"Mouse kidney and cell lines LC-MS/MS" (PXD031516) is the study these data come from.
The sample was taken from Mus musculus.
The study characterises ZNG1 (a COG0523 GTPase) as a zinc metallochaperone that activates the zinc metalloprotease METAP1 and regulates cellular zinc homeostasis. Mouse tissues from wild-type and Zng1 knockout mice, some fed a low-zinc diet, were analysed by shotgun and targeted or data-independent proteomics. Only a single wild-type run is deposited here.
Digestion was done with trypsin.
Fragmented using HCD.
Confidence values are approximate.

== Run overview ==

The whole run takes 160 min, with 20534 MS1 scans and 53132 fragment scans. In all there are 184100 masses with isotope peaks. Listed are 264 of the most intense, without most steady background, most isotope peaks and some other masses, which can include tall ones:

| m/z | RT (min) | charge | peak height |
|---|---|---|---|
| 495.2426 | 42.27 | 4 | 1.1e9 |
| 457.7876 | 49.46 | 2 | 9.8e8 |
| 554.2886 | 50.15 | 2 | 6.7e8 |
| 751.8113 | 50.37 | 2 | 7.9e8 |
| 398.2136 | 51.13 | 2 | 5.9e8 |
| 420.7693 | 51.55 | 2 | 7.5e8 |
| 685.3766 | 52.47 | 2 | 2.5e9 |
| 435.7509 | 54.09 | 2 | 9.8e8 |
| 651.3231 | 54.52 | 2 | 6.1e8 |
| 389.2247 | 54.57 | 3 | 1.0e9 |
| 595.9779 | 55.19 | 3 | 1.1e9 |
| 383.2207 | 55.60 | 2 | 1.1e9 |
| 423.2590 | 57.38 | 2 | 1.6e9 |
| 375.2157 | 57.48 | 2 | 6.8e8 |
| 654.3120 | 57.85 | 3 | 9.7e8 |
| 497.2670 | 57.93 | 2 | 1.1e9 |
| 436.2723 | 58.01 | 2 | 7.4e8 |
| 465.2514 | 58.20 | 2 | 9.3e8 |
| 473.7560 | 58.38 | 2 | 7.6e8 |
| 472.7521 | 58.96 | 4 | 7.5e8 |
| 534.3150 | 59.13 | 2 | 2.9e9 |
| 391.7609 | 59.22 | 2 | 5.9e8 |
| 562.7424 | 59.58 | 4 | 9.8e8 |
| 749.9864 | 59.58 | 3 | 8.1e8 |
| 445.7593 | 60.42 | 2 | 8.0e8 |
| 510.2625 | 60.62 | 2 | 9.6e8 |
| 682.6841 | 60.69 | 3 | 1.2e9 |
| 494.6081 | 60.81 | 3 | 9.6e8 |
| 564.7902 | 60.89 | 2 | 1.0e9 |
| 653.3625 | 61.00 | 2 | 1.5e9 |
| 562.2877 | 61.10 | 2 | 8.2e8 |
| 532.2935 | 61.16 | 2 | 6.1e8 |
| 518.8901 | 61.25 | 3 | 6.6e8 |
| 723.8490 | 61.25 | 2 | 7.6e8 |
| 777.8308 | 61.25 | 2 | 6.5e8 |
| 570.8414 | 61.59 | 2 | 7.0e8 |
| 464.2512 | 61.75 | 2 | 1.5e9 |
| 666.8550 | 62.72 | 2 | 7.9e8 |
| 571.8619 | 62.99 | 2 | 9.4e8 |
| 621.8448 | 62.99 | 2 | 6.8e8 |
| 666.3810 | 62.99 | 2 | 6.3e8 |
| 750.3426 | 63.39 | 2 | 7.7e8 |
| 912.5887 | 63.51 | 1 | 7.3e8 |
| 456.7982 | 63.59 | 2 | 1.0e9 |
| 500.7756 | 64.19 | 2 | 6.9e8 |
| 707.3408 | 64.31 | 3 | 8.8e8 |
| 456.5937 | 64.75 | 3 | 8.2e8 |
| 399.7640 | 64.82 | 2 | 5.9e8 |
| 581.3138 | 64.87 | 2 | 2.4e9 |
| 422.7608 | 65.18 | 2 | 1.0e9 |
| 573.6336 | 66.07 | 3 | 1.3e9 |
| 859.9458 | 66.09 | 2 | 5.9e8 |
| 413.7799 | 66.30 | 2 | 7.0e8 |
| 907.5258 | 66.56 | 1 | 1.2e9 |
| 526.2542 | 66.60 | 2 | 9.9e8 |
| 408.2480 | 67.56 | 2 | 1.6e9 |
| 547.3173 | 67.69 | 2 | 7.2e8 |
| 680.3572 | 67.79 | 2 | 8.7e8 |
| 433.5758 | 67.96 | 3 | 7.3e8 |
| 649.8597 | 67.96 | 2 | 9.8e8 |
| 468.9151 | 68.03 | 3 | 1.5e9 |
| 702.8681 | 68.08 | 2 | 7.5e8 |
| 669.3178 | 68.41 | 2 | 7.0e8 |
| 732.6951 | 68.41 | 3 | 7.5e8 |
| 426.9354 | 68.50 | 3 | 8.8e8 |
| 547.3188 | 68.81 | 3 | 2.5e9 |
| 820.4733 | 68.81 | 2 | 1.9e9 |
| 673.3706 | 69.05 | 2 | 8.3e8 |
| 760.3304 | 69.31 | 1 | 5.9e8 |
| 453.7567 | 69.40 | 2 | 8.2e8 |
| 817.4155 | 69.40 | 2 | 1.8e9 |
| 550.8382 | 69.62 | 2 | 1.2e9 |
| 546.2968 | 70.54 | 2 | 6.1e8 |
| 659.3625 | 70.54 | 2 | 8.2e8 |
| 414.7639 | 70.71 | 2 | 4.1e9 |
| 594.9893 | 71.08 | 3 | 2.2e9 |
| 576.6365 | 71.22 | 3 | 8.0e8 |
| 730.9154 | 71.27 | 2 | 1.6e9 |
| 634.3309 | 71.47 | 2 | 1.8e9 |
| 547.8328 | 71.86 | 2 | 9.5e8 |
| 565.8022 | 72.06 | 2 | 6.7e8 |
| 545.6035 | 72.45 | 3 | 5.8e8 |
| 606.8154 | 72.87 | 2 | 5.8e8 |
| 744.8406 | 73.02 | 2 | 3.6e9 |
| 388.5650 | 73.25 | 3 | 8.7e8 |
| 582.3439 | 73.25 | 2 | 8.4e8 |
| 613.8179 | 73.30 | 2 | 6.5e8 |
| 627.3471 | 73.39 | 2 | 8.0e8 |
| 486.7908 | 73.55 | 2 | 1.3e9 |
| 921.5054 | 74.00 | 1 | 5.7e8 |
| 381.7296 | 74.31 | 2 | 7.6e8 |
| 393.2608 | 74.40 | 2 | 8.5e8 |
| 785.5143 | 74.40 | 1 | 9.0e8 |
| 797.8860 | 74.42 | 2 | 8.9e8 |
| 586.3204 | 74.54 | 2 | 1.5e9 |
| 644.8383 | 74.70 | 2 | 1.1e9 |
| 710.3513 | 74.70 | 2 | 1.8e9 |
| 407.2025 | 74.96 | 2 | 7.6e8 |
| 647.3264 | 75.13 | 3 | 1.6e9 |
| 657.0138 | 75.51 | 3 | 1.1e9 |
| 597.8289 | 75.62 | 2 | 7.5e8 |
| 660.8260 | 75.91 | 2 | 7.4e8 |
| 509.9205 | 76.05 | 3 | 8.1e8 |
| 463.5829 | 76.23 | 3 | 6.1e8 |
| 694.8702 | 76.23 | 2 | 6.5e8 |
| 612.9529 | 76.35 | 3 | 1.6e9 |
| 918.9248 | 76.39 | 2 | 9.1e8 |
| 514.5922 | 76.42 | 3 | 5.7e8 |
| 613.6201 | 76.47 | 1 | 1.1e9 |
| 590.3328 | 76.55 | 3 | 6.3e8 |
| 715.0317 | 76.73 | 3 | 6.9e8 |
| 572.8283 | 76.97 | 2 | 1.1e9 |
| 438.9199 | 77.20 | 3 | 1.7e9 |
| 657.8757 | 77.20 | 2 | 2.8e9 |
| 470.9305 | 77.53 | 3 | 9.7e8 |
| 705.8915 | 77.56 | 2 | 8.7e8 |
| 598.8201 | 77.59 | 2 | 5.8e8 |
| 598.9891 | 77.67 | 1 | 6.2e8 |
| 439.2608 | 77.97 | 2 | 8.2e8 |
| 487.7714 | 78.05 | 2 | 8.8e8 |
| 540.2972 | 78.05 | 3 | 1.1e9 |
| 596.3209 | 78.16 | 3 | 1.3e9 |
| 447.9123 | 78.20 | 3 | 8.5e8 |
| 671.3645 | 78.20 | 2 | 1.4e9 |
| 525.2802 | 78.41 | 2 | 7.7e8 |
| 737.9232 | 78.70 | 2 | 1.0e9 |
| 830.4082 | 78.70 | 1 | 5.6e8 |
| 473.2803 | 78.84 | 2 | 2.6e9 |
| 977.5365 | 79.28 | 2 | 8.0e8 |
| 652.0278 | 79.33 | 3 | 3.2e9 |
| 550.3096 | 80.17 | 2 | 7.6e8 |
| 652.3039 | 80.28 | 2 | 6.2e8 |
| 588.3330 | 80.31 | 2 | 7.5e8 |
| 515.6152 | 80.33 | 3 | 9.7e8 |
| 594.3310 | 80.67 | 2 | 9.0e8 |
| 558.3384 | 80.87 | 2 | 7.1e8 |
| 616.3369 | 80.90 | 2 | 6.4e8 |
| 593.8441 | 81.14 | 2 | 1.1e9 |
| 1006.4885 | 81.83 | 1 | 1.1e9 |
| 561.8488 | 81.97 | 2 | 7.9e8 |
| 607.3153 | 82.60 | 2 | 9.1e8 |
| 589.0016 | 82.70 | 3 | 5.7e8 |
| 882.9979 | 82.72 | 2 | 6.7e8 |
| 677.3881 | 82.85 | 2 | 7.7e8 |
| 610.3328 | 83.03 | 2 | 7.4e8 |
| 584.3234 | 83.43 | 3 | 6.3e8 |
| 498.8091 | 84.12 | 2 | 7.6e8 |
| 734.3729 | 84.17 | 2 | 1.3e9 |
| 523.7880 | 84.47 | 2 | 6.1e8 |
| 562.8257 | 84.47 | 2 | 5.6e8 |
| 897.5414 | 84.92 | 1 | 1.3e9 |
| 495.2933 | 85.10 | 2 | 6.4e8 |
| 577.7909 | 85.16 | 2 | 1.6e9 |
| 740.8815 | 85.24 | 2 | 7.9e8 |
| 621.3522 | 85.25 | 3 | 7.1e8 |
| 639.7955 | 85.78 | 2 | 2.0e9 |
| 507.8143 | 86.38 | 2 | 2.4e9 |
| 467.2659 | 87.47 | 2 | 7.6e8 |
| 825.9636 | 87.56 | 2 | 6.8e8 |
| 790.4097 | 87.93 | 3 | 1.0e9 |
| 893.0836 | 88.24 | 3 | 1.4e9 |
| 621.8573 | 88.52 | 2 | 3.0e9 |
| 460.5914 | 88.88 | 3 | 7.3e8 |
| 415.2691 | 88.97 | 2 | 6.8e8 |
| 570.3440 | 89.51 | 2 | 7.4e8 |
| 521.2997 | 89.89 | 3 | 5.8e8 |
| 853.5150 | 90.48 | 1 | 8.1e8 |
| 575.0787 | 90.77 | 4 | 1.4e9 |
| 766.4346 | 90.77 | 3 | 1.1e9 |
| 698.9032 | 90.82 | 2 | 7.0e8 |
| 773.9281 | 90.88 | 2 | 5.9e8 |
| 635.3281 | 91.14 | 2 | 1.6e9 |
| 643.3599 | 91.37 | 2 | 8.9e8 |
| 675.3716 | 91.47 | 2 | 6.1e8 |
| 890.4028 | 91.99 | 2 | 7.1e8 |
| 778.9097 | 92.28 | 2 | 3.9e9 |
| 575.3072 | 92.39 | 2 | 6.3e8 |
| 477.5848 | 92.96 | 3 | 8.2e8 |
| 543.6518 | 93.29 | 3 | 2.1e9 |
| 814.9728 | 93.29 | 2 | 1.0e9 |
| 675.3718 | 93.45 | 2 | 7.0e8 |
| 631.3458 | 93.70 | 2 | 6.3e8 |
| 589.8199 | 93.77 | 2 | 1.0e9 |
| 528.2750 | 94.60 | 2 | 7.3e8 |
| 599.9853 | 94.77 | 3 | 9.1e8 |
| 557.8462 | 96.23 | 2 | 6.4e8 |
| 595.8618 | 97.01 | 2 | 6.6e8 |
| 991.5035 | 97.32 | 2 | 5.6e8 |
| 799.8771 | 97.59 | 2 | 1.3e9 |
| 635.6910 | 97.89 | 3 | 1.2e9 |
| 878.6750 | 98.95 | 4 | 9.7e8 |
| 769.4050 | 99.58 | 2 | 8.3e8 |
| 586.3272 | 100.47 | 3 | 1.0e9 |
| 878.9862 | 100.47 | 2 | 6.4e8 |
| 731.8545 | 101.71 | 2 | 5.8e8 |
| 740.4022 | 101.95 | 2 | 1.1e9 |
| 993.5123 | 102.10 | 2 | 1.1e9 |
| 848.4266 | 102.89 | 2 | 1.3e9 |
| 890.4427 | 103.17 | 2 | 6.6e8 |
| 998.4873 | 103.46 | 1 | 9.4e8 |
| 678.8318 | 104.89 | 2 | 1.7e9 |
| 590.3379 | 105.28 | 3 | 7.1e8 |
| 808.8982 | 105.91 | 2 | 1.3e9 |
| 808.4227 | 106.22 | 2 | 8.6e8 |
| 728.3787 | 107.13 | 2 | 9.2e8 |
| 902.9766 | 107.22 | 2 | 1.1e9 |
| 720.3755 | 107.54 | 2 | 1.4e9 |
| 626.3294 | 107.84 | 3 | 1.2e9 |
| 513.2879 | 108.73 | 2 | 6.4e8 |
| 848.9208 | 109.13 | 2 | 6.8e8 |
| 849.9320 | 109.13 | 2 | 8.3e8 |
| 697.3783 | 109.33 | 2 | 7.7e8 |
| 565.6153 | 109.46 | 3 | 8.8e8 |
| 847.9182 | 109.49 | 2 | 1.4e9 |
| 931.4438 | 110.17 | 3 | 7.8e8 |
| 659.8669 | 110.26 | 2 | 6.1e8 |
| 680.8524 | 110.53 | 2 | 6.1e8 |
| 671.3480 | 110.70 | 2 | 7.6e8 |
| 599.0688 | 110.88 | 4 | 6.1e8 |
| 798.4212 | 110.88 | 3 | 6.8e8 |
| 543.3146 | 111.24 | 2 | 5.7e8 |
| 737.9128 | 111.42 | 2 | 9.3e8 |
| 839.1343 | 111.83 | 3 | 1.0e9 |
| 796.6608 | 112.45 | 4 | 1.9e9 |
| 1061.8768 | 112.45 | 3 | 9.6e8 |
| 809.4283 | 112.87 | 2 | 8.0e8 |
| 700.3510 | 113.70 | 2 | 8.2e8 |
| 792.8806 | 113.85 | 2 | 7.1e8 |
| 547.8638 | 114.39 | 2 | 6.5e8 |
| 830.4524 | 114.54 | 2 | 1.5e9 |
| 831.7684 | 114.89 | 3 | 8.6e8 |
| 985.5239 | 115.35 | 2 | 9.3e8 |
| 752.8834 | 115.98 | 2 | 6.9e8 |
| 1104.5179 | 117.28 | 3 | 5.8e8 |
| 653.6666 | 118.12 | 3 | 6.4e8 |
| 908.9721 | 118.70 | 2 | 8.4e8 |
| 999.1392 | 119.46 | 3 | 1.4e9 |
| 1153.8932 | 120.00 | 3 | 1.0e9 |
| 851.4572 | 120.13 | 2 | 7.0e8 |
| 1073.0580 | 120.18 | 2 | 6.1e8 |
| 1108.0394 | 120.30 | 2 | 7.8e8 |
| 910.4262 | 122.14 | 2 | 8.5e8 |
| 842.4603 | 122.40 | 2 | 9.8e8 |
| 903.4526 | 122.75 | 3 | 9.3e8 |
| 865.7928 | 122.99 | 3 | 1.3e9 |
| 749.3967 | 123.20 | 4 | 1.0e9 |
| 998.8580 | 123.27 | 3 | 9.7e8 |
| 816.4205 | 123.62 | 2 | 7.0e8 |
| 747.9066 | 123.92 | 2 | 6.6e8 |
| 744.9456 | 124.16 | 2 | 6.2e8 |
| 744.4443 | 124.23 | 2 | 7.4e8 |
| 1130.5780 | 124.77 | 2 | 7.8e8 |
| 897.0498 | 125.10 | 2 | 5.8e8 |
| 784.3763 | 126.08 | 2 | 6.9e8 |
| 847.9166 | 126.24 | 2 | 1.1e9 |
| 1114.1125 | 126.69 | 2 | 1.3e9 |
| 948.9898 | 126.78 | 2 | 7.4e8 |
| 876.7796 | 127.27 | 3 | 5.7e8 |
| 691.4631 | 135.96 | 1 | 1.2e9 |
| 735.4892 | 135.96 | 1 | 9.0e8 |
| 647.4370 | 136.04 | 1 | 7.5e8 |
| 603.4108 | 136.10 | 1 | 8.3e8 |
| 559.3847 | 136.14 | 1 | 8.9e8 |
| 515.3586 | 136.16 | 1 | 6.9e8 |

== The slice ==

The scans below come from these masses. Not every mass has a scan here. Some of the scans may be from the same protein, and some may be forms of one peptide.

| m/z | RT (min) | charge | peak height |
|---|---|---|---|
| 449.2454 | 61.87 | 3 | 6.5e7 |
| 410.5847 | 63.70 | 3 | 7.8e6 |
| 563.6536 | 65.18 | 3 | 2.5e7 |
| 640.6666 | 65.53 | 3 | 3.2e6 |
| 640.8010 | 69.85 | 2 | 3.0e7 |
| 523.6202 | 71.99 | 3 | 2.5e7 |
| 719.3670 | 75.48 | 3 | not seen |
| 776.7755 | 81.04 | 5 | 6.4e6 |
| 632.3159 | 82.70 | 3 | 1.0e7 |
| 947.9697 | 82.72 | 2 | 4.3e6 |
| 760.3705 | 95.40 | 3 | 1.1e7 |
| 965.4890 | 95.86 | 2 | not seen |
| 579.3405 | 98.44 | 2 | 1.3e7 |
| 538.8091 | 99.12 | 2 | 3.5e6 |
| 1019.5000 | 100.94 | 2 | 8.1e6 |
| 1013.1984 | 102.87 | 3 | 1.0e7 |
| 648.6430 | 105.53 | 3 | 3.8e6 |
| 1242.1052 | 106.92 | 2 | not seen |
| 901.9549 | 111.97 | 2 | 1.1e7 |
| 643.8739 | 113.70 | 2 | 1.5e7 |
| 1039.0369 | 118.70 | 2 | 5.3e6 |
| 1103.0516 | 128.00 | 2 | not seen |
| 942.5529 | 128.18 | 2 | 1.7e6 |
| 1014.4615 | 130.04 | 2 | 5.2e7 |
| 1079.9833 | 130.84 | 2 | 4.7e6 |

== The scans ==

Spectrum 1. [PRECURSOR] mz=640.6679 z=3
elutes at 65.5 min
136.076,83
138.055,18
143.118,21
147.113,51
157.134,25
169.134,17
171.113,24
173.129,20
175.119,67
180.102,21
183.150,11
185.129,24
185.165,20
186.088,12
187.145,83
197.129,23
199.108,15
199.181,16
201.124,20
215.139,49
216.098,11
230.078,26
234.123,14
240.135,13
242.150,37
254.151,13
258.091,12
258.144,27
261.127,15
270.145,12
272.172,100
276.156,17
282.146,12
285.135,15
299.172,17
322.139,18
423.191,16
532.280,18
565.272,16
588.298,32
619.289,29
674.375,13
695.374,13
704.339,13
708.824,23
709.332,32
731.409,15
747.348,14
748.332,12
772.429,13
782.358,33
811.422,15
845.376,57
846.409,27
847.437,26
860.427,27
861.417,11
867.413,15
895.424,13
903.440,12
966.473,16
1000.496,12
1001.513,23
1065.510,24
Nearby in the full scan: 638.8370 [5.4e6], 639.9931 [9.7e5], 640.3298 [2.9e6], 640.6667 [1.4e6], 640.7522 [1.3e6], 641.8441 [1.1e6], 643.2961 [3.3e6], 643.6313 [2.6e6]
Peak annotations:
147.11  y1
276.16  y2
674.38  y6
695.37  y13²⁺
186.09  b2
299.17  b3
258.14  y2-H2O
282.15  b3-NH3
Proposed sequence: QGLAC[+57.0215]GALSLHHIAVDEK as its M+1 isotope
Assignment confidence: favoured, 80%
Other possibilities: none close
Protein: WD repeat-containing protein 81 (Wdr81, Q5ND34), if the peptide is right

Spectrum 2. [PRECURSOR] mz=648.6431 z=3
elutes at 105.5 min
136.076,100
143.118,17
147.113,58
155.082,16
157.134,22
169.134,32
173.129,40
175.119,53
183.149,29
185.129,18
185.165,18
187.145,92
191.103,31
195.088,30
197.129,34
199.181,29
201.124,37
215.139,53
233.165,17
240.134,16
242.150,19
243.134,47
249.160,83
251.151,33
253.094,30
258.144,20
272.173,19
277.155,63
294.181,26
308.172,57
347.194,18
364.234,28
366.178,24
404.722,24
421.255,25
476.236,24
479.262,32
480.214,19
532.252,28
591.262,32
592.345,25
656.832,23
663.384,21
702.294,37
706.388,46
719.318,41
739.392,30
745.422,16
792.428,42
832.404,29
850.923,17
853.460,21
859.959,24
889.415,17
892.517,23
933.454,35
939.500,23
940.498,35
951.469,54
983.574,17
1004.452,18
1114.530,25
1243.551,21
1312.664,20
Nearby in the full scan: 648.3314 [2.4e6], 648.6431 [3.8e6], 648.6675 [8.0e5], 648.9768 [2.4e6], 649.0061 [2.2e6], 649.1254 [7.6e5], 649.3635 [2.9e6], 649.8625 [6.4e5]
Peak annotations:
191.10  y2
532.25  y5
889.42  y8
364.23  b3
479.26  b4
240.13  b4²⁺
592.35  b5
706.39  b6
853.46  b7
940.50  b8
199.18  a2
Proposed sequence: LLHDLNFSDDEIHGFTA
Assignment confidence: secure, 99%
Other possibilities: none close
Protein: Cytochrome b5 reductase 4 (Cyb5r4, Q3TDX8)
Further peaks fit a co-eluting peptide: LGHILEEFATLQDEAEK/3 at m/z 648.33, with y1 147.11, b3 308.17, y3 347.19, b4 421.26, y4 476.24, y5 591.26, b6 663.38, y6 719.32, b7 792.43, y7 832.40, y8 933.45, b8 939.50

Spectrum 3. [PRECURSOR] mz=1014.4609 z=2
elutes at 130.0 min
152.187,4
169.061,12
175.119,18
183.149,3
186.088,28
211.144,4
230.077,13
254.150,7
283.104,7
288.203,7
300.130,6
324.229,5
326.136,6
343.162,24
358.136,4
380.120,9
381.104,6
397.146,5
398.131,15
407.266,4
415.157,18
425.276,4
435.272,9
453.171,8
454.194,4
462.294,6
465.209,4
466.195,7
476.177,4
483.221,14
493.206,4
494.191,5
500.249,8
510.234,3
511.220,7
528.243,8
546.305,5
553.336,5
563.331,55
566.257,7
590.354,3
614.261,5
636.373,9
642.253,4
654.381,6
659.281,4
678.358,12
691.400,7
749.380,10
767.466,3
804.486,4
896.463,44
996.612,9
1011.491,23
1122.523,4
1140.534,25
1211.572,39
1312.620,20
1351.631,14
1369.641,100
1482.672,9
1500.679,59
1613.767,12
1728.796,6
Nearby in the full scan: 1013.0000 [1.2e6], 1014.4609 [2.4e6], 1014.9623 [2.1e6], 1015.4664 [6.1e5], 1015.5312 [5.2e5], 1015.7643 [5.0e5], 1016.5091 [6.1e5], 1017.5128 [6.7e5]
Peak annotations:
175.12  y1
288.20  y2
435.27  y3
563.33  y4
678.36  y5
896.46  y7
1011.49  y8
1140.53  y9
1211.57  y10
1312.62  y11
1369.64  y12
1500.68  y13
1613.77  y14
1728.80  y15
186.09  b2
300.13  b3
415.16  b4
528.24  b5
659.28  b6
546.31  y4-NH3
1122.52  y9-H2O
1351.63  y12-H2O
1482.67  y13-H2O
169.06  b2-NH3
283.10  b3-NH3
397.15  b4-H2O
398.13  b4-NH3
510.23  b5-H2O
511.22  b5-NH3
642.25  b6-NH3
500.25  a5
230.08  int ND
343.16  int NDL
358.14  int QND
Proposed sequence: GQNDLMGTAEDFADQFLR
Assignment confidence: secure, 99%
Other possibilities: none close
Protein: Surfeit locus protein 4 (Surf4, Q64310)

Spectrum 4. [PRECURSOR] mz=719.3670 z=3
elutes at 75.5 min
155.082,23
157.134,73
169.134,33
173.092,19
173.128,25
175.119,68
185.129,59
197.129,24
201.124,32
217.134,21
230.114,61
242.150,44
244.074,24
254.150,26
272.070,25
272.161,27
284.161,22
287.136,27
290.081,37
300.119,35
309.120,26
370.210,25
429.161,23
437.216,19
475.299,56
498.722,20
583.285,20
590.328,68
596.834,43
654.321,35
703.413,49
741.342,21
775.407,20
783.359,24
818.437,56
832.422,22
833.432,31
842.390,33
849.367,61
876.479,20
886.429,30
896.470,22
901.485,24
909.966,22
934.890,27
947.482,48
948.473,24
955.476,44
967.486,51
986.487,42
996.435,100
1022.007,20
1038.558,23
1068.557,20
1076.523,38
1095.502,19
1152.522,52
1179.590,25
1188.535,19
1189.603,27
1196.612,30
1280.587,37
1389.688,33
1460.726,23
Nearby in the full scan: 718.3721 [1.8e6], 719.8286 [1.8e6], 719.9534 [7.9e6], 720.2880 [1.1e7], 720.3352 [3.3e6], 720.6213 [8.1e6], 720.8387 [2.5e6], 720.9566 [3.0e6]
Peak annotations:
475.30  y4
590.33  y5
703.41  y6
818.44  y7
947.48  y8
1076.52  y9
1189.60  y10
1389.69  y12
1460.73  y13
886.43  y16²⁺
986.49  y18²⁺
1022.01  y19²⁺
185.13  b2
272.16  b3
967.49  b10
254.15  b3-H2O
157.13  a2
Proposed sequence: LASLSSHAAELEEDLDTARK
Assignment confidence: secure, 99%
Other possibilities: none close
Protein: Liprin-alpha 1 (Ppfia1, B8QI33)
Further peaks fit a co-eluting peptide: EC[+57.0215]PSDEC[+57.0215]GAGVFMGSHFDR/3 at m/z 719.95, with y1 175.12, b2 290.08, y3 437.22, y7 849.37, y8 996.44, y9 1095.50, y10 1152.52, y12 1280.59

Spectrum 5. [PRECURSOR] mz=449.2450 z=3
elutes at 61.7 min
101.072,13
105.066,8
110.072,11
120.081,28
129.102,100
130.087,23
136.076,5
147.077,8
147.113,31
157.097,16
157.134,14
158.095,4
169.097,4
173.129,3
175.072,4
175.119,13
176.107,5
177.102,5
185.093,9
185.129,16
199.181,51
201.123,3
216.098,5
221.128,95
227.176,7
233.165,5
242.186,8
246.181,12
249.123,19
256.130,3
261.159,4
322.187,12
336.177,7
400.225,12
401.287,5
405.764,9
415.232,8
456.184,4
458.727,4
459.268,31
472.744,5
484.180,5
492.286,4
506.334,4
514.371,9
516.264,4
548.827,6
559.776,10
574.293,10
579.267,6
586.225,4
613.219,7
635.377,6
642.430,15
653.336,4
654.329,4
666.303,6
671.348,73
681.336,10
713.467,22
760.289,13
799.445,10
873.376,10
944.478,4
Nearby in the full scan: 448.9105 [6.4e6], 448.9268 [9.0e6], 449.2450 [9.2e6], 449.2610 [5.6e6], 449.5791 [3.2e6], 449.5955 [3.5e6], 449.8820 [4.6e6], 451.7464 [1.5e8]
Peak annotations:
147.11  y1
246.18  y2
506.33  y4
635.38  y5
415.23  y7²⁺
944.48  y8
472.74  y8²⁺
559.78  y10²⁺
227.18  b2
516.26  b5
129.10  y1-H2O
130.09  y1-NH3
199.18  a2
110.07  imm H
120.08  imm F
Proposed sequence: LISSDGHEFIVK as its M+1 isotope
Assignment confidence: probable, 90%
Other possibilities: none close
Protein: Elongin-C (Eloc, P83940)

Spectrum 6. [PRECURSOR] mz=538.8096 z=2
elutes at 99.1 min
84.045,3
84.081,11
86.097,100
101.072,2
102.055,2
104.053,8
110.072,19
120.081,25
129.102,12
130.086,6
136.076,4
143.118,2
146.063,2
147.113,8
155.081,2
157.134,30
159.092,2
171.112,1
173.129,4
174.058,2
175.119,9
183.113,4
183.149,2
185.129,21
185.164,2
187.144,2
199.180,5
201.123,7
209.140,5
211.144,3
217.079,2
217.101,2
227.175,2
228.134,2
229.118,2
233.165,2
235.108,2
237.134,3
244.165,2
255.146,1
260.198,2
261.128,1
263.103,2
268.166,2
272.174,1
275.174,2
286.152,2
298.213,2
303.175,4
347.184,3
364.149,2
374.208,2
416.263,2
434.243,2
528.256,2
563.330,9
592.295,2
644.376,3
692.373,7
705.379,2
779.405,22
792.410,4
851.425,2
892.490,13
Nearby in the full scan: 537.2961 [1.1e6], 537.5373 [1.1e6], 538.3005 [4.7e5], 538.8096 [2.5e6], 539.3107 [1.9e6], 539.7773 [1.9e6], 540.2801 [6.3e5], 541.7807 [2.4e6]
Peak annotations:
175.12  y1
303.18  y2
416.26  y3
563.33  y4
692.37  y5
779.41  y6
892.49  y7
185.13  b2
298.21  b3
286.15  y2-NH3
157.13  a2
173.13  int LS-CO
183.11  int LS-H2O
199.18  int LL-CO
201.12  int LS
227.18  int LL
364.15  int SEF
84.05  imm E-H2O
86.10  imm L/I
101.07  imm Q
102.06  imm E
120.08  imm F
Proposed sequence: ALLSEFLQR
Assignment confidence: secure, 99%
Other possibilities: none close
Protein: Cytochrome b5 reductase 4 (Cyb5r4, Q3TDX8)

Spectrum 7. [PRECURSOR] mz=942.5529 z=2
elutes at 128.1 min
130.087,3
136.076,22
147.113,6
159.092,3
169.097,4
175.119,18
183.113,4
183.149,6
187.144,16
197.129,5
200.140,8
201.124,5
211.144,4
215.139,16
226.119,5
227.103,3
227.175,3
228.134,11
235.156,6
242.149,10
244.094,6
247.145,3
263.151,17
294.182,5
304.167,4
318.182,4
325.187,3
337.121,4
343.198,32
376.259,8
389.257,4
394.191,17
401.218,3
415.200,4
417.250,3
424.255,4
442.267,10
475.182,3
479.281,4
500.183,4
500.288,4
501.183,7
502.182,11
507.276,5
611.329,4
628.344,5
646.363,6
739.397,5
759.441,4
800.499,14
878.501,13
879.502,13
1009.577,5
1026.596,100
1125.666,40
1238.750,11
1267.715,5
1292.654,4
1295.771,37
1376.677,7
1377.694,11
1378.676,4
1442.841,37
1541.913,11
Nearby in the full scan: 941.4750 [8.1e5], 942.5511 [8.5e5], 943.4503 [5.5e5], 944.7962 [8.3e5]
Peak annotations:
175.12  y1
800.50  y7
1026.60  y9
1125.67  y10
1238.75  y11
1295.77  y12
1442.84  y13
1541.91  y14
215.14  b2
343.20  b3
442.27  b4
646.36  b6
759.44  b7
1009.58  y9-NH3
197.13  b2-H2O
325.19  b3-H2O
424.26  b4-H2O
628.34  b6-H2O
187.14  a2
200.14  int QV-CO
227.10  int PE
227.18  int LL
228.13  int QV
242.15  int LQ
247.15  int VF
304.17  int VFG
318.18  int FGI
417.25  int VFGI
Proposed sequence: TLQVFGIVPEGTLQLLR
Assignment confidence: secure, 99%
Other possibilities: none close
Protein: S-phase kinase-associated protein 2 (Skp2, Q9Z0Z3)

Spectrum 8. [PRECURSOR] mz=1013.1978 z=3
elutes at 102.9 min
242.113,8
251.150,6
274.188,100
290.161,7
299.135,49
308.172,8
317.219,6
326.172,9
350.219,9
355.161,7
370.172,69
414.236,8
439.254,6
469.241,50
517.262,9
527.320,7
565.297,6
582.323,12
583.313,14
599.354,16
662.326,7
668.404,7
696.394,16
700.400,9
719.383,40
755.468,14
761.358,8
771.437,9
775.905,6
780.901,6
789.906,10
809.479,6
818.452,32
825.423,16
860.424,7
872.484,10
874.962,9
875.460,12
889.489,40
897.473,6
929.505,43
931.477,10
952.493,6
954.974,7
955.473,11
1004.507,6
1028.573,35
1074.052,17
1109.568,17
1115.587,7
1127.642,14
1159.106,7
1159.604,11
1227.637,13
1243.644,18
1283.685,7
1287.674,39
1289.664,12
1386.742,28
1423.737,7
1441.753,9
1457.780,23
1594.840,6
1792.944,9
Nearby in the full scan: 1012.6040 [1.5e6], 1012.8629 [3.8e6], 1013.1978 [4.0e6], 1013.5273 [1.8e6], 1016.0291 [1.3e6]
Peak annotations: no assignments
Proposed sequence: none found

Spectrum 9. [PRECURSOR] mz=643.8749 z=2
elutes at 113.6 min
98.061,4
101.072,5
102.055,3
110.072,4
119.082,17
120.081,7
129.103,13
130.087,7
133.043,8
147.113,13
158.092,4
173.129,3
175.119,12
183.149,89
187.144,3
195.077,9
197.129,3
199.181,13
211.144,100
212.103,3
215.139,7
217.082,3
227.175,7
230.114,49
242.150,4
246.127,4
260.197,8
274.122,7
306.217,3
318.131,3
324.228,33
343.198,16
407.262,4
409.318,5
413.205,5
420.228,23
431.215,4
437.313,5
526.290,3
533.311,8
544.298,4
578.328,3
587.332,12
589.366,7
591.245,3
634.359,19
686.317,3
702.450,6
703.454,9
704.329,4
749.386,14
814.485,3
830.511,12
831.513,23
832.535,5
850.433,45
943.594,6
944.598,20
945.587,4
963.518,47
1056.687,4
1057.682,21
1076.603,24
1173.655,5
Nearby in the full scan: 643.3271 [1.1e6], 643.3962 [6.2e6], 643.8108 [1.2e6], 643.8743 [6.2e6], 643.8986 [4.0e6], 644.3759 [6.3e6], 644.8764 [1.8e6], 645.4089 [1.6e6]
Peak annotations:
147.11  y1
260.20  y2
420.23  y3
533.31  y4
634.36  y5
749.39  y6
850.43  y7
963.52  y8
1076.60  y9
1173.66  y10
587.33  y10²⁺
211.14  b2
324.23  b3
437.31  b4
129.10  y1-H2O
130.09  y1-NH3
578.33  y10-H2O²⁺
306.22  b3-H2O
183.15  a2
409.32  a4
187.14  int LT-CO
197.13  int LT-H2O
199.18  int LL-CO
215.14  int LT
217.08  int TD
227.18  int LL
246.13  int LC[+57.0215]-CO
274.12  int LC[+57.0215]
318.13  int TDT
431.22  int LTDT
133.04  imm C(cam)
Proposed sequence: LPLLTDTLC[+57.0215]LK
Assignment confidence: secure, 99%
Other possibilities: none close
Protein: Rho guanine nucleotide exchange factor 16 (Arhgef16, Q3U5C8)
Further peaks fit a co-eluting peptide: TQLIQLSTLLR/2 at m/z 643.40, with y1 175.12, b2 230.11, b3 343.20, y5 589.37, y6 702.45, y7 830.51, y8 943.59

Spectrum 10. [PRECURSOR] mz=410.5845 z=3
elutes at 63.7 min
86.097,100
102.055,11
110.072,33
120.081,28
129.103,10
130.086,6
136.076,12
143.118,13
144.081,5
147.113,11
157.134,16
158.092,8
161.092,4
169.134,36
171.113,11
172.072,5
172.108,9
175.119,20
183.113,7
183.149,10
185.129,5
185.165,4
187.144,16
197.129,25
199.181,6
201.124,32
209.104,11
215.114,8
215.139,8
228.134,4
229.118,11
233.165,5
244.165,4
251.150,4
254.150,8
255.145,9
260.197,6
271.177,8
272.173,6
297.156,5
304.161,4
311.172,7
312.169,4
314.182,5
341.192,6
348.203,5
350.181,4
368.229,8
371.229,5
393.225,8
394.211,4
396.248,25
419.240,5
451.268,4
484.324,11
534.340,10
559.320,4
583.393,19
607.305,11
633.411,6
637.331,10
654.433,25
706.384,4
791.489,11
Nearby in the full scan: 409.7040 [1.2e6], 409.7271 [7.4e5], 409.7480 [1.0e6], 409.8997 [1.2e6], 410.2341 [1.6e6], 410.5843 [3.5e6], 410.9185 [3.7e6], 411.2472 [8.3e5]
Peak annotations:
175.12  y1
272.17  y2
484.32  y4
583.39  y5
654.43  y6
791.49  y7
396.25  y7²⁺
229.12  b2
158.09  y1-NH3
255.15  y2-NH3
368.23  y3-NH3
201.12  a2
143.12  int AV-CO
171.11  int AV
209.10  int HA
251.15  int IH
348.20  int PIH
419.24  int PIHA
86.10  imm L/I
102.06  imm E
110.07  imm H
Proposed sequence: VEPIHAVVLPR
Assignment confidence: secure, 99%
Other possibilities: none close
Protein: Zinc finger CCCH-type with G patch domain-containing protein (Zgpat, Q8VDM1)

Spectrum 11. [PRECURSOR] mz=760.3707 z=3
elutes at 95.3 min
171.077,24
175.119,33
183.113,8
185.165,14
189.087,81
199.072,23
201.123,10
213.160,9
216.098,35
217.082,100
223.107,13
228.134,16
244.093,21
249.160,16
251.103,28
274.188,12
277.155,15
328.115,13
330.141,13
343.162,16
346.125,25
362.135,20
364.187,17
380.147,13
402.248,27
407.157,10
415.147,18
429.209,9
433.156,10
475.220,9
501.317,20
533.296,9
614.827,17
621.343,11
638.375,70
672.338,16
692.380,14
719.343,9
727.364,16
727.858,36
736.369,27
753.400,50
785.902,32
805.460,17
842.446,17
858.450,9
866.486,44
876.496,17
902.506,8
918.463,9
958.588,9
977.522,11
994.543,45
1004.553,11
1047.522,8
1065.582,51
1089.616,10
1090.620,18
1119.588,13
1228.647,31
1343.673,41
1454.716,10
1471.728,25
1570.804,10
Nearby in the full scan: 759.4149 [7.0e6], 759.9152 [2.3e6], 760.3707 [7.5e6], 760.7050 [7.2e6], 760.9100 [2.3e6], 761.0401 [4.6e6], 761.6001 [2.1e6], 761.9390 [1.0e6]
Peak annotations:
175.12  y1
274.19  y2
402.25  y3
501.32  y4
638.38  y5
753.40  y6
866.49  y7
994.54  y8
1065.58  y9
533.30  y9²⁺
1228.65  y10
614.83  y10²⁺
1343.67  y11
672.34  y11²⁺
1471.73  y12
736.37  y12²⁺
1570.80  y13
785.90  y13²⁺
842.45  y14²⁺
217.08  b2
346.13  b3
433.16  b4
621.34  y5-NH3
977.52  y8-NH3
1454.72  y12-NH3
727.36  y12-H2O²⁺
727.86  y12-NH3²⁺
199.07  b2-H2O
328.12  b3-H2O
415.15  b4-H2O
189.09  a2
185.17  int LV-CO
213.16  int LV
216.10  int QD-CO
223.11  int SY-CO
228.13  int VQ
244.09  int QD
249.16  int YL-CO
251.10  int SY
277.16  int YL
343.16  int VQD
362.14  int ESY-H2O
364.19  int SYL
380.15  int ESY
407.16  int QDY
Proposed sequence: SEESYLVQDYAQLDHVQVR
Assignment confidence: secure, 99%
Other possibilities: none close
Protein: Rho guanine nucleotide exchange factor 16 (Arhgef16, Q3U5C8)

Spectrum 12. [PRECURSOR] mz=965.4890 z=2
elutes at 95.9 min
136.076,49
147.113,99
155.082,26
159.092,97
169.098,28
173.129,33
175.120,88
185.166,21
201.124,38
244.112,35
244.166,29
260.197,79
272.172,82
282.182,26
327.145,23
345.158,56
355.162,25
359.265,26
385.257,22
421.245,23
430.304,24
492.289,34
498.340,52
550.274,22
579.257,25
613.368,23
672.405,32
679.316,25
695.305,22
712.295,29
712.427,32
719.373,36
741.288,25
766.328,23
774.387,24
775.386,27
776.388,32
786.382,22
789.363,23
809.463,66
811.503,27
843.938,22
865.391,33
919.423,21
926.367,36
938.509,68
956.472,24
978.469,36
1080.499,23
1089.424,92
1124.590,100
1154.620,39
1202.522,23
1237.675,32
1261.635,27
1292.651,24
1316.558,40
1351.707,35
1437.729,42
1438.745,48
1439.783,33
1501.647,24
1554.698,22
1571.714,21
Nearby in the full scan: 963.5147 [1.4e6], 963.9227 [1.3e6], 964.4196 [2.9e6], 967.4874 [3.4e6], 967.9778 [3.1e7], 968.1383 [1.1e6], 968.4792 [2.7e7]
Peak annotations:
147.11  y1
260.20  y2
359.27  y3
430.30  y4
672.41  y6
809.46  y7
938.51  y8
1124.59  y9
1237.68  y10
1351.71  y11
1438.75  y12
843.94  y14²⁺
244.11  b2
345.16  b3
579.26  b5
1571.71  b13
327.15  b3-H2O
789.36  b7-NH3
1554.70  b13-NH3
956.47  precursor-H2O²⁺
159.09  imm W
Proposed sequence: WGTFSNLWEHNQAVIK
Assignment confidence: secure, 99%
Other possibilities: none close
Protein: Endothelin-converting enzyme 1 (Ece1, Q4PZA2)

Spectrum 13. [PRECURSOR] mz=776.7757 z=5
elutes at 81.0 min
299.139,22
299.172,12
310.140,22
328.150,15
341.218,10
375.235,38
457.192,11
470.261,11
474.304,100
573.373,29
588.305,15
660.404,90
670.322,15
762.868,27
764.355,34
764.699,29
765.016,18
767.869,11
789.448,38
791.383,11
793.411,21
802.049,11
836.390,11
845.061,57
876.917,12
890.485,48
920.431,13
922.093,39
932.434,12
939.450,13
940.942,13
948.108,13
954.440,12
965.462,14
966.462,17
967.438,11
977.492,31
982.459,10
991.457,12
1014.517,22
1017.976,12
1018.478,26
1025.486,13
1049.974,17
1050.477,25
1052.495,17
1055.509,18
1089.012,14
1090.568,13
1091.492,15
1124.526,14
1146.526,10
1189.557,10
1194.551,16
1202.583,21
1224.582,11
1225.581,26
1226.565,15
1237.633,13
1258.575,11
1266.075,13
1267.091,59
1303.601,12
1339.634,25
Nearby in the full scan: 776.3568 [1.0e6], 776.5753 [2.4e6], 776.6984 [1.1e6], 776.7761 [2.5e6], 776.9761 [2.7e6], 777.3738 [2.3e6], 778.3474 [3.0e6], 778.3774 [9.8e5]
Peak annotations: no assignments
Proposed sequence: unassigned

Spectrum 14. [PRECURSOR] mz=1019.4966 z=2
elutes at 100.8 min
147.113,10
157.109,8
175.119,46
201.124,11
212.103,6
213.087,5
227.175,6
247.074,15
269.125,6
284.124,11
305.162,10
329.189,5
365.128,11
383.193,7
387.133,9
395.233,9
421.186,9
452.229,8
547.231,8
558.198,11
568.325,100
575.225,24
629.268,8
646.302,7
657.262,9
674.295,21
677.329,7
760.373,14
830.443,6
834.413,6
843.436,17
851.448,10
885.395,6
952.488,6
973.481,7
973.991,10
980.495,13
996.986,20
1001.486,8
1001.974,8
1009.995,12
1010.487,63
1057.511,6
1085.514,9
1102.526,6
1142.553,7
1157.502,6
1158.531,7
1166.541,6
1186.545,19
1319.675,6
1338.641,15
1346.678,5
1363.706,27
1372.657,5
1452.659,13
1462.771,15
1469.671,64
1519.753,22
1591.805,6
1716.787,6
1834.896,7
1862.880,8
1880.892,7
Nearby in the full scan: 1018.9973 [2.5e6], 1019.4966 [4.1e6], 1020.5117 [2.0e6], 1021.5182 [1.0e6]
Peak annotations:
175.12  y1
568.33  y4
851.45  y7
952.49  y8
1363.71  y12
1462.77  y13
1591.81  y14
1880.89  y16
575.23  b4
674.30  b5
885.40  b7
1085.51  b9
1186.55  b10
1469.67  b13
1862.88  b16
157.11  y1-H2O
305.16  y2-NH3
452.23  y3-NH3
834.41  y7-NH3
1346.68  y12-NH3
269.13  b2-NH3
558.20  b4-NH3
657.26  b5-NH3
1452.66  b13-NH3
547.23  a4
646.30  a5
1057.51  a9
1010.00  precursor-H2O²⁺
1010.49  precursor-NH3²⁺
201.12  int SL
212.10  int PN
284.12  int PAD
383.19  int PADV
677.33  int PADVFF
Proposed sequence: REC[+57.0215]EVPNSLTPADVFFR as its M+1 isotope
Assignment confidence: secure, 99%
Other possibilities: none close
Protein: Nuclear pore complex protein Nup133 (Nup133, Q8R0G9)

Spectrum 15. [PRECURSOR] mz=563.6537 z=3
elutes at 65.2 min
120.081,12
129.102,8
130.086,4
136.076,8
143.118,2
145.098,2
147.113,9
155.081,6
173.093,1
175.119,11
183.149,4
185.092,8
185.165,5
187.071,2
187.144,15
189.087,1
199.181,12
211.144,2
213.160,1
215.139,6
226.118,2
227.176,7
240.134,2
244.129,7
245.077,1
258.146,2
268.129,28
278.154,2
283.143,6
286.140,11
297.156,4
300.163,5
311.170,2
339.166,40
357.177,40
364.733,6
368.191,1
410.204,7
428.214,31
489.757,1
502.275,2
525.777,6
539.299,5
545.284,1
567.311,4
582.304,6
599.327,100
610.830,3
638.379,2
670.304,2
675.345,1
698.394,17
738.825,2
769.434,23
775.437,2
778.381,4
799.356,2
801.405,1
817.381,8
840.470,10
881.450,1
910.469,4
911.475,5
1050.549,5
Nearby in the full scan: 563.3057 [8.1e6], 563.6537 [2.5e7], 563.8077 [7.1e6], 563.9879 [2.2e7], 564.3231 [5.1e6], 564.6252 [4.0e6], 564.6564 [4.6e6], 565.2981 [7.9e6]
Peak annotations:
175.12  y1
539.30  y4
638.38  y5
775.44  y6
1050.55  y9
525.78  y9²⁺
610.83  y11²⁺
675.35  y12²⁺
227.18  b2
199.18  a2
Proposed sequence: LLLEGISSTHVNHLR
Assignment confidence: probable, 90%
Other possibilities: none close
Protein: Endophilin-B2 (Sh3glb2, Q8R3V5)

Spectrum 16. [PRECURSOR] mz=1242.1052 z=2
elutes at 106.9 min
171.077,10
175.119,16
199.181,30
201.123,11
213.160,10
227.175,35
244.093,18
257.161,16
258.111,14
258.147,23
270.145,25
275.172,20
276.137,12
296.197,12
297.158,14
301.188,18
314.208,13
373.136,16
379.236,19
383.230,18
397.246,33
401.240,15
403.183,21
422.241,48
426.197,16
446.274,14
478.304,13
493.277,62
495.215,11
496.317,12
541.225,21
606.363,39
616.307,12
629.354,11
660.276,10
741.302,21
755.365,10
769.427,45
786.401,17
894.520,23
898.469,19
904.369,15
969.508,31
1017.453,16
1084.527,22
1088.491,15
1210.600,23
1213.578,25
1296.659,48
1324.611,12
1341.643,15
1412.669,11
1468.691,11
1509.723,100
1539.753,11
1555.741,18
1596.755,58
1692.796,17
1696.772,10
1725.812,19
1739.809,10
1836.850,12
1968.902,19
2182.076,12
Peak annotations:
275.17  y2
422.24  y3
493.28  y4
606.36  y5
769.43  y6
898.47  y7
969.51  y8
1084.53  y9
1213.58  y10
1341.64  y11
1412.67  y12
1509.72  y13
755.37  y13²⁺
1596.76  y14
1725.81  y15
1968.90  y17
227.18  b2
314.21  b3
629.35  b6
257.16  y2-H2O
258.15  y2-NH3
1324.61  y11-NH3
1836.85  y16-NH3
296.20  b3-H2O
397.25  b4-H2O
496.32  b5-H2O
1696.77  b16-NH3
199.18  a2
201.12  int LS
244.09  int DQ
258.11  int QE
276.14  int FQ
297.16  int PAQ
373.14  int DQE
401.24  int LSTV
403.18  int STVD
426.20  int PAQE
541.23  int PAQED
Proposed sequence: LLSTVDQESPAQEDAEYLAFQK as its M+1 isotope
Assignment confidence: secure, 99%
Other possibilities: none close
Protein: Zinc finger CCCH-type with G patch domain-containing protein (Zgpat, Q8VDM1)

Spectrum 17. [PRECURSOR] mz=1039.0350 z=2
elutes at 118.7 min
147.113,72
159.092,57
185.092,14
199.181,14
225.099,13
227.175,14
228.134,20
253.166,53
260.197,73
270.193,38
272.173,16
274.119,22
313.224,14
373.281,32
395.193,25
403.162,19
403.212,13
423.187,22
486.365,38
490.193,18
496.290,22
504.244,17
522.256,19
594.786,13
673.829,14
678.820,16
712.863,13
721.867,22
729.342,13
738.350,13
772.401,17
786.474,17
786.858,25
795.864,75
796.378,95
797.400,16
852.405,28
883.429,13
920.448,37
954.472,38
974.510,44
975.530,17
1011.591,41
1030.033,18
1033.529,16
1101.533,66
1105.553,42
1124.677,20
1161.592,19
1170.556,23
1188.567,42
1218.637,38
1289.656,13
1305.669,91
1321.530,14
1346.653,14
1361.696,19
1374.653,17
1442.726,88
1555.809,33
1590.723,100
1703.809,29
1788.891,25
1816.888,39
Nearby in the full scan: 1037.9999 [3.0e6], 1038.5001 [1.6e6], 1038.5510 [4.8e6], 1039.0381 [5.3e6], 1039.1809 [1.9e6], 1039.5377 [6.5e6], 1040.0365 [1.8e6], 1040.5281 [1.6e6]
Peak annotations:
272.17  y2
403.21  y3
974.51  y9
1105.55  y10
1218.64  y11
1305.67  y12
1442.73  y13
721.87  y13²⁺
1555.81  y14
423.19  b4
522.26  b5
772.40  b7
712.86  y13-H2O²⁺
185.09  b2-H2O
504.24  b5-H2O
395.19  a4
1030.03  precursor-H2O²⁺
Proposed sequence: TTGYVIHSLMGSINSIMPR
Assignment confidence: secure, 99%
Other possibilities: none close
Protein: Very-long-chain 3-oxoacyl-CoA reductase (Hsd17b12, O70503)

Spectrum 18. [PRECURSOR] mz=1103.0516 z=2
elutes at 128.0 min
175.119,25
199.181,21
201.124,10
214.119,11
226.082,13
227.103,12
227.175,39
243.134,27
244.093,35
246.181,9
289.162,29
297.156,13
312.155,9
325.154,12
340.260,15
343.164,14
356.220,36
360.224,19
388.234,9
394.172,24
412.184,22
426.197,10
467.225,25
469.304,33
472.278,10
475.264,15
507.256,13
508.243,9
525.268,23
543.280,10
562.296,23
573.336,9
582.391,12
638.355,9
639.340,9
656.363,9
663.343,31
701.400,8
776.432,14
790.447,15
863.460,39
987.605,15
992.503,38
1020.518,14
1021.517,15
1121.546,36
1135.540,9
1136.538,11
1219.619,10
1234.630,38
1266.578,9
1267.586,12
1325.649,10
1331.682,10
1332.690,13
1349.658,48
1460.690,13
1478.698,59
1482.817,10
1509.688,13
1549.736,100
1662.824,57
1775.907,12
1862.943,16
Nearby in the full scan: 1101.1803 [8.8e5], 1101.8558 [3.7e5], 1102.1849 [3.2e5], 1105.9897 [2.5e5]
Peak annotations:
175.12  y1
289.16  y3
388.23  y4
475.26  y5
562.30  y6
663.34  y7
776.43  y8
863.46  y9
992.50  y10
1121.55  y11
1234.63  y12
1349.66  y13
1478.70  y14
1549.74  y15
1662.82  y16
1775.91  y17
1862.94  y18
244.09  b2
343.16  b3
543.28  b5
656.36  b6
1460.69  y14-H2O
226.08  b2-H2O
325.15  b3-H2O
412.18  b4-H2O
525.27  b5-H2O
638.36  b6-H2O
639.34  b6-NH3
199.18  int LL-CO
201.12  int SL
214.12  int NV
227.18  int LL
243.13  int LE
Proposed sequence: ENVSLLAEDLEESLTSSVGGR
Assignment confidence: secure, 99%
Other possibilities: none close
Protein: Nuclear pore complex protein Nup133 (Nup133, Q8R0G9)

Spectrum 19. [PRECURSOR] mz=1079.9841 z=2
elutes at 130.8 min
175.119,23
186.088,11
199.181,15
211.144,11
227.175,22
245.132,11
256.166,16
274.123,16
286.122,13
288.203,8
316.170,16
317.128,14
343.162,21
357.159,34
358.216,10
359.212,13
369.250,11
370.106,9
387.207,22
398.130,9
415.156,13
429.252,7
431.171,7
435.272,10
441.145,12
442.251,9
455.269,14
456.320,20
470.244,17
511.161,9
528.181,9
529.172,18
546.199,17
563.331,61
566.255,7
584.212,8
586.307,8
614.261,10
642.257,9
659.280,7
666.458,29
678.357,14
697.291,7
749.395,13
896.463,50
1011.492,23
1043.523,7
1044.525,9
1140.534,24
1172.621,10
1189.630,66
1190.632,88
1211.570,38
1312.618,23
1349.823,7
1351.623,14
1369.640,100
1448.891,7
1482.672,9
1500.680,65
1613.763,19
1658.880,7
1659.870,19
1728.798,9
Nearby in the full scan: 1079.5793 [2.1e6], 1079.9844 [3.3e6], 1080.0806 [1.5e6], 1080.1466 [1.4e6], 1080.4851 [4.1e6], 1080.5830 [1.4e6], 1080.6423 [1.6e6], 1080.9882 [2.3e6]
Compared with scan 3, the neutral mass is about 131.05 Da heavier. Shared peaks include scan 3's y8, y9, y10, y11, y12, y13, y14 and y15. Moved by the same mass: scan 3's b2 to 317.13 (b3 here), b3 to 431.17 (b4 here), b4 to 546.20 (b5 here), b5 to 659.28 (b6 here).
Peak annotations:
175.12  y1
288.20  y2
435.27  y3
563.33  y4
678.36  y5
749.40  y6
896.46  y7
1011.49  y8
1140.53  y9
1211.57  y10
1312.62  y11
1369.64  y12
1500.68  y13
1613.76  y14
1728.80  y15
317.13  b3
431.17  b4
546.20  b5
659.28  b6
1351.62  y12-H2O
1482.67  y13-H2O
529.17  b5-NH3
642.26  b6-NH3
186.09  int GQ
245.13  int LM
343.16  int NDL
415.16  int GQND
Proposed sequence: MGQNDLMGTAEDFADQFLR
Assignment confidence: secure, 99%
Other possibilities: none close
Protein: Surfeit locus protein 4 (Surf4, Q64310)

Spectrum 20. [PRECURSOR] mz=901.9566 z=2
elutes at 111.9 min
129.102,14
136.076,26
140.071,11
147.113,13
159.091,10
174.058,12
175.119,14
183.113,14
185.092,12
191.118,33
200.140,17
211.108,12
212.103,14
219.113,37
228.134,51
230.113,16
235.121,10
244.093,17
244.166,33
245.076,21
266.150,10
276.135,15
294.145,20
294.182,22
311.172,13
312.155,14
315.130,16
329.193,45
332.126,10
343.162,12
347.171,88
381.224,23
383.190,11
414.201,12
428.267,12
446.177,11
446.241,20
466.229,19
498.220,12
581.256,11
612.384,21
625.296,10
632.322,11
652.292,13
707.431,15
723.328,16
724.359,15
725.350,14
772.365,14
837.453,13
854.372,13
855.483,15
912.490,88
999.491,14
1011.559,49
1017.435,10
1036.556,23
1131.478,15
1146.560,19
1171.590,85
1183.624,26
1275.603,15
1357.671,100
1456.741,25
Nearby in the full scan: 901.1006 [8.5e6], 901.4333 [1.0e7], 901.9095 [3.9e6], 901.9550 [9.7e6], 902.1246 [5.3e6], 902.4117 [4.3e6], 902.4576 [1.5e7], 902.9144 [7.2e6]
Peak annotations:
175.12  y1
329.19  y3
612.38  y6
912.49  y9
1011.56  y10
1171.59  y11
1357.67  y12
1456.74  y13
219.11  b2
347.17  b3
446.24  b4
632.32  b5
837.45  y8-H2O
191.12  a2
200.14  int QV-CO
228.13  int QV
244.09  int NE
276.14  int FQ
315.13  int NEA
159.09  imm W
Proposed sequence: AFQVWC[+57.0215]VGNEALVGPR
Assignment confidence: secure, 99%
Other possibilities: none close
Protein: Very-long-chain 3-oxoacyl-CoA reductase (Hsd17b12, O70503)

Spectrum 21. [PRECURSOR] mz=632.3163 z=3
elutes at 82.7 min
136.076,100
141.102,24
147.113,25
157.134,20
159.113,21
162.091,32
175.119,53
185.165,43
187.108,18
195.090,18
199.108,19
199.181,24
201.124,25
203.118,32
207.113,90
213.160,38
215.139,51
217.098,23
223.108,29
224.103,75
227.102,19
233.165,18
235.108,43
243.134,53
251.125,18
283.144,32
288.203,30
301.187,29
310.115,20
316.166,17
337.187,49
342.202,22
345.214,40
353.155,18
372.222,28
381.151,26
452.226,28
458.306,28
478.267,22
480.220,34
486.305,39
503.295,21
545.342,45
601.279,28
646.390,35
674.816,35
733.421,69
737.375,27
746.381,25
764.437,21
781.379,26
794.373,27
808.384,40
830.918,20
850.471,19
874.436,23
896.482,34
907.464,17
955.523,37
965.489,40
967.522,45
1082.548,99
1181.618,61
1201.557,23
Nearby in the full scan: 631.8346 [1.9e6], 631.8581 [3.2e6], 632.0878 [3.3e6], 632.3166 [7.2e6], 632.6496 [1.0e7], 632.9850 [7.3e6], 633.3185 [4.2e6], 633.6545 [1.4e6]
Peak annotations:
175.12  y1
288.20  y2
458.31  y4
545.34  y5
646.39  y6
733.42  y7
896.48  y8
967.52  y9
1082.55  y10
1181.62  y11
781.38  y15²⁺
830.92  y16²⁺
874.44  y17²⁺
235.11  b2
217.10  b2-H2O
316.17  b3-H2O
207.11  a2
310.12  int DGH
381.15  int ADGH
136.08  imm Y
Proposed sequence: FSVADGHVDAYSTSAVLR
Assignment confidence: secure, 99%
Other possibilities: none close
Protein: Liprin-alpha 1 (Ppfia1, B8QI33)

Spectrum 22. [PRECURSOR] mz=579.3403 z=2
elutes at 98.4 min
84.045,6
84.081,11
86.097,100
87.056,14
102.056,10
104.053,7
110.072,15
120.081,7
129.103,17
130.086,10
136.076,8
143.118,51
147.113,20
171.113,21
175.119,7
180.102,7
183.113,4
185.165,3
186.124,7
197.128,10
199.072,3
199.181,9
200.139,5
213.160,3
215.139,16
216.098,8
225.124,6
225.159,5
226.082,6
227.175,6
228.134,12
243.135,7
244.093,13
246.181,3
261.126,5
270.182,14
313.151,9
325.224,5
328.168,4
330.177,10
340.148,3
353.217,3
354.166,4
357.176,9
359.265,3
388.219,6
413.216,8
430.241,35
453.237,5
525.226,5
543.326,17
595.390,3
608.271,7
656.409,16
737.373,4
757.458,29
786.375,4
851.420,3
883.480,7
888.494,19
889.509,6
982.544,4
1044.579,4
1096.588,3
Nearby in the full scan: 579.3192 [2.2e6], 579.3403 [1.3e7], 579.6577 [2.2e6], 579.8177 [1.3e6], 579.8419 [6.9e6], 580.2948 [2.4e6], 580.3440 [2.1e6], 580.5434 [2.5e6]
Peak annotations:
175.12  y1
430.24  y4
543.33  y5
656.41  y6
757.46  y7
888.49  y8
1044.58  y10
171.11  b2
270.18  b3
413.22  y4-NH3
143.12  a2
197.13  int TL-H2O
199.18  int LL-CO
215.14  int TL
227.18  int LL
86.10  imm L/I
104.05  imm M
Proposed sequence: LGVMTLLPASR
Assignment confidence: secure, 99%
Other possibilities: none close
Protein: a variant or close relative of Liprin-alpha 1 (Ppfia1, B8QI33)

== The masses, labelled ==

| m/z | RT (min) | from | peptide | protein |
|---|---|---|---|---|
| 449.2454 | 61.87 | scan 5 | LISSDGHEFIVK as its M+1 isotope | Eloc |
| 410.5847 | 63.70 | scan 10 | VEPIHAVVLPR | Zgpat |
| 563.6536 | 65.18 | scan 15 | LLLEGISSTHVNHLR | Sh3glb2 |
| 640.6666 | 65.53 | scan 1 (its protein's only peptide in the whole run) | QGLAC[+57.0215]GALSLHHIAVDEK as its M+1 isotope (uncertain) | Wdr81, if the peptide is right (rests on one peptide) |
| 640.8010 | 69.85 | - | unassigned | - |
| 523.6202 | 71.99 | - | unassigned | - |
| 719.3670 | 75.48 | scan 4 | LASLSSHAAELEEDLDTARK | Ppfia1 |
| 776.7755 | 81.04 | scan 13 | unassigned | - |
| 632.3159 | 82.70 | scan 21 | FSVADGHVDAYSTSAVLR | Ppfia1 |
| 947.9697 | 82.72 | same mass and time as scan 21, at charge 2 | FSVADGHVDAYSTSAVLR | Ppfia1 |
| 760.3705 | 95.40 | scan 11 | SEESYLVQDYAQLDHVQVR | Arhgef16 |
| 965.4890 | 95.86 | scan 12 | WGTFSNLWEHNQAVIK | Ece1 |
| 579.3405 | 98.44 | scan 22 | LGVMTLLPASR | a variant or close relative of Ppfia1 |
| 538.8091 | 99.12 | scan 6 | ALLSEFLQR | Cyb5r4 |
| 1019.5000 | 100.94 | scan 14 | REC[+57.0215]EVPNSLTPADVFFR as its M+1 isotope | Nup133 |
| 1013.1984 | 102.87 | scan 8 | unassigned | - |
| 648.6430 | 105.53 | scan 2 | LLHDLNFSDDEIHGFTA | Cyb5r4 |
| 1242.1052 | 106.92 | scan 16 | LLSTVDQESPAQEDAEYLAFQK as its M+1 isotope | Zgpat |
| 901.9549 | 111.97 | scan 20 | AFQVWC[+57.0215]VGNEALVGPR | Hsd17b12 |
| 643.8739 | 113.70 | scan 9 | LPLLTDTLC[+57.0215]LK | Arhgef16 |
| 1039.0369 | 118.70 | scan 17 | TTGYVIHSLMGSINSIMPR | Hsd17b12 |
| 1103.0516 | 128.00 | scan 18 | ENVSLLAEDLEESLTSSVGGR | Nup133 |
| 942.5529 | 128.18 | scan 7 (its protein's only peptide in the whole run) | TLQVFGIVPEGTLQLLR | Skp2 (rests on one peptide) |
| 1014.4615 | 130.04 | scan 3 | GQNDLMGTAEDFADQFLR | Surf4 |
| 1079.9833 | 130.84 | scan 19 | MGQNDLMGTAEDFADQFLR | Surf4 |

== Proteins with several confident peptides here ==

- Scans 2 and 6: 2 peptides of Cytochrome b5 reductase 4 (Cyb5r4, Q3TDX8). These scans cover residues 480-488 and 512-528 of its 528 residues.
- Scans 3 and 19: 2 peptides of Surfeit locus protein 4 (Surf4, Q64310). These scans cover residues 1-19 of its 269 residues.
- Scans 4, 21 and 22: 3 peptides of Liprin-alpha 1 (Ppfia1, B8QI33) or of its close relatives.
- Scans 9 and 11: 2 peptides of Rho guanine nucleotide exchange factor 16 (Arhgef16, Q3U5C8). These scans cover residues 434-444 and 546-564 of its 713 residues.
- Scans 10 and 16: 2 peptides of Zinc finger CCCH-type with G patch domain-containing protein (Zgpat, Q8VDM1). These scans cover residues 62-83 and 340-350 of its 511 residues.
- Scans 14 and 18: 2 peptides of Nuclear pore complex protein Nup133 (Nup133, Q8R0G9). These scans cover residues 476-496 and 674-690 of its 1155 residues.
- Scans 17 and 20: 2 peptides of Very-long-chain 3-oxoacyl-CoA reductase (Hsd17b12, O70503). These scans cover residues 33-48 and 269-287 of its 312 residues.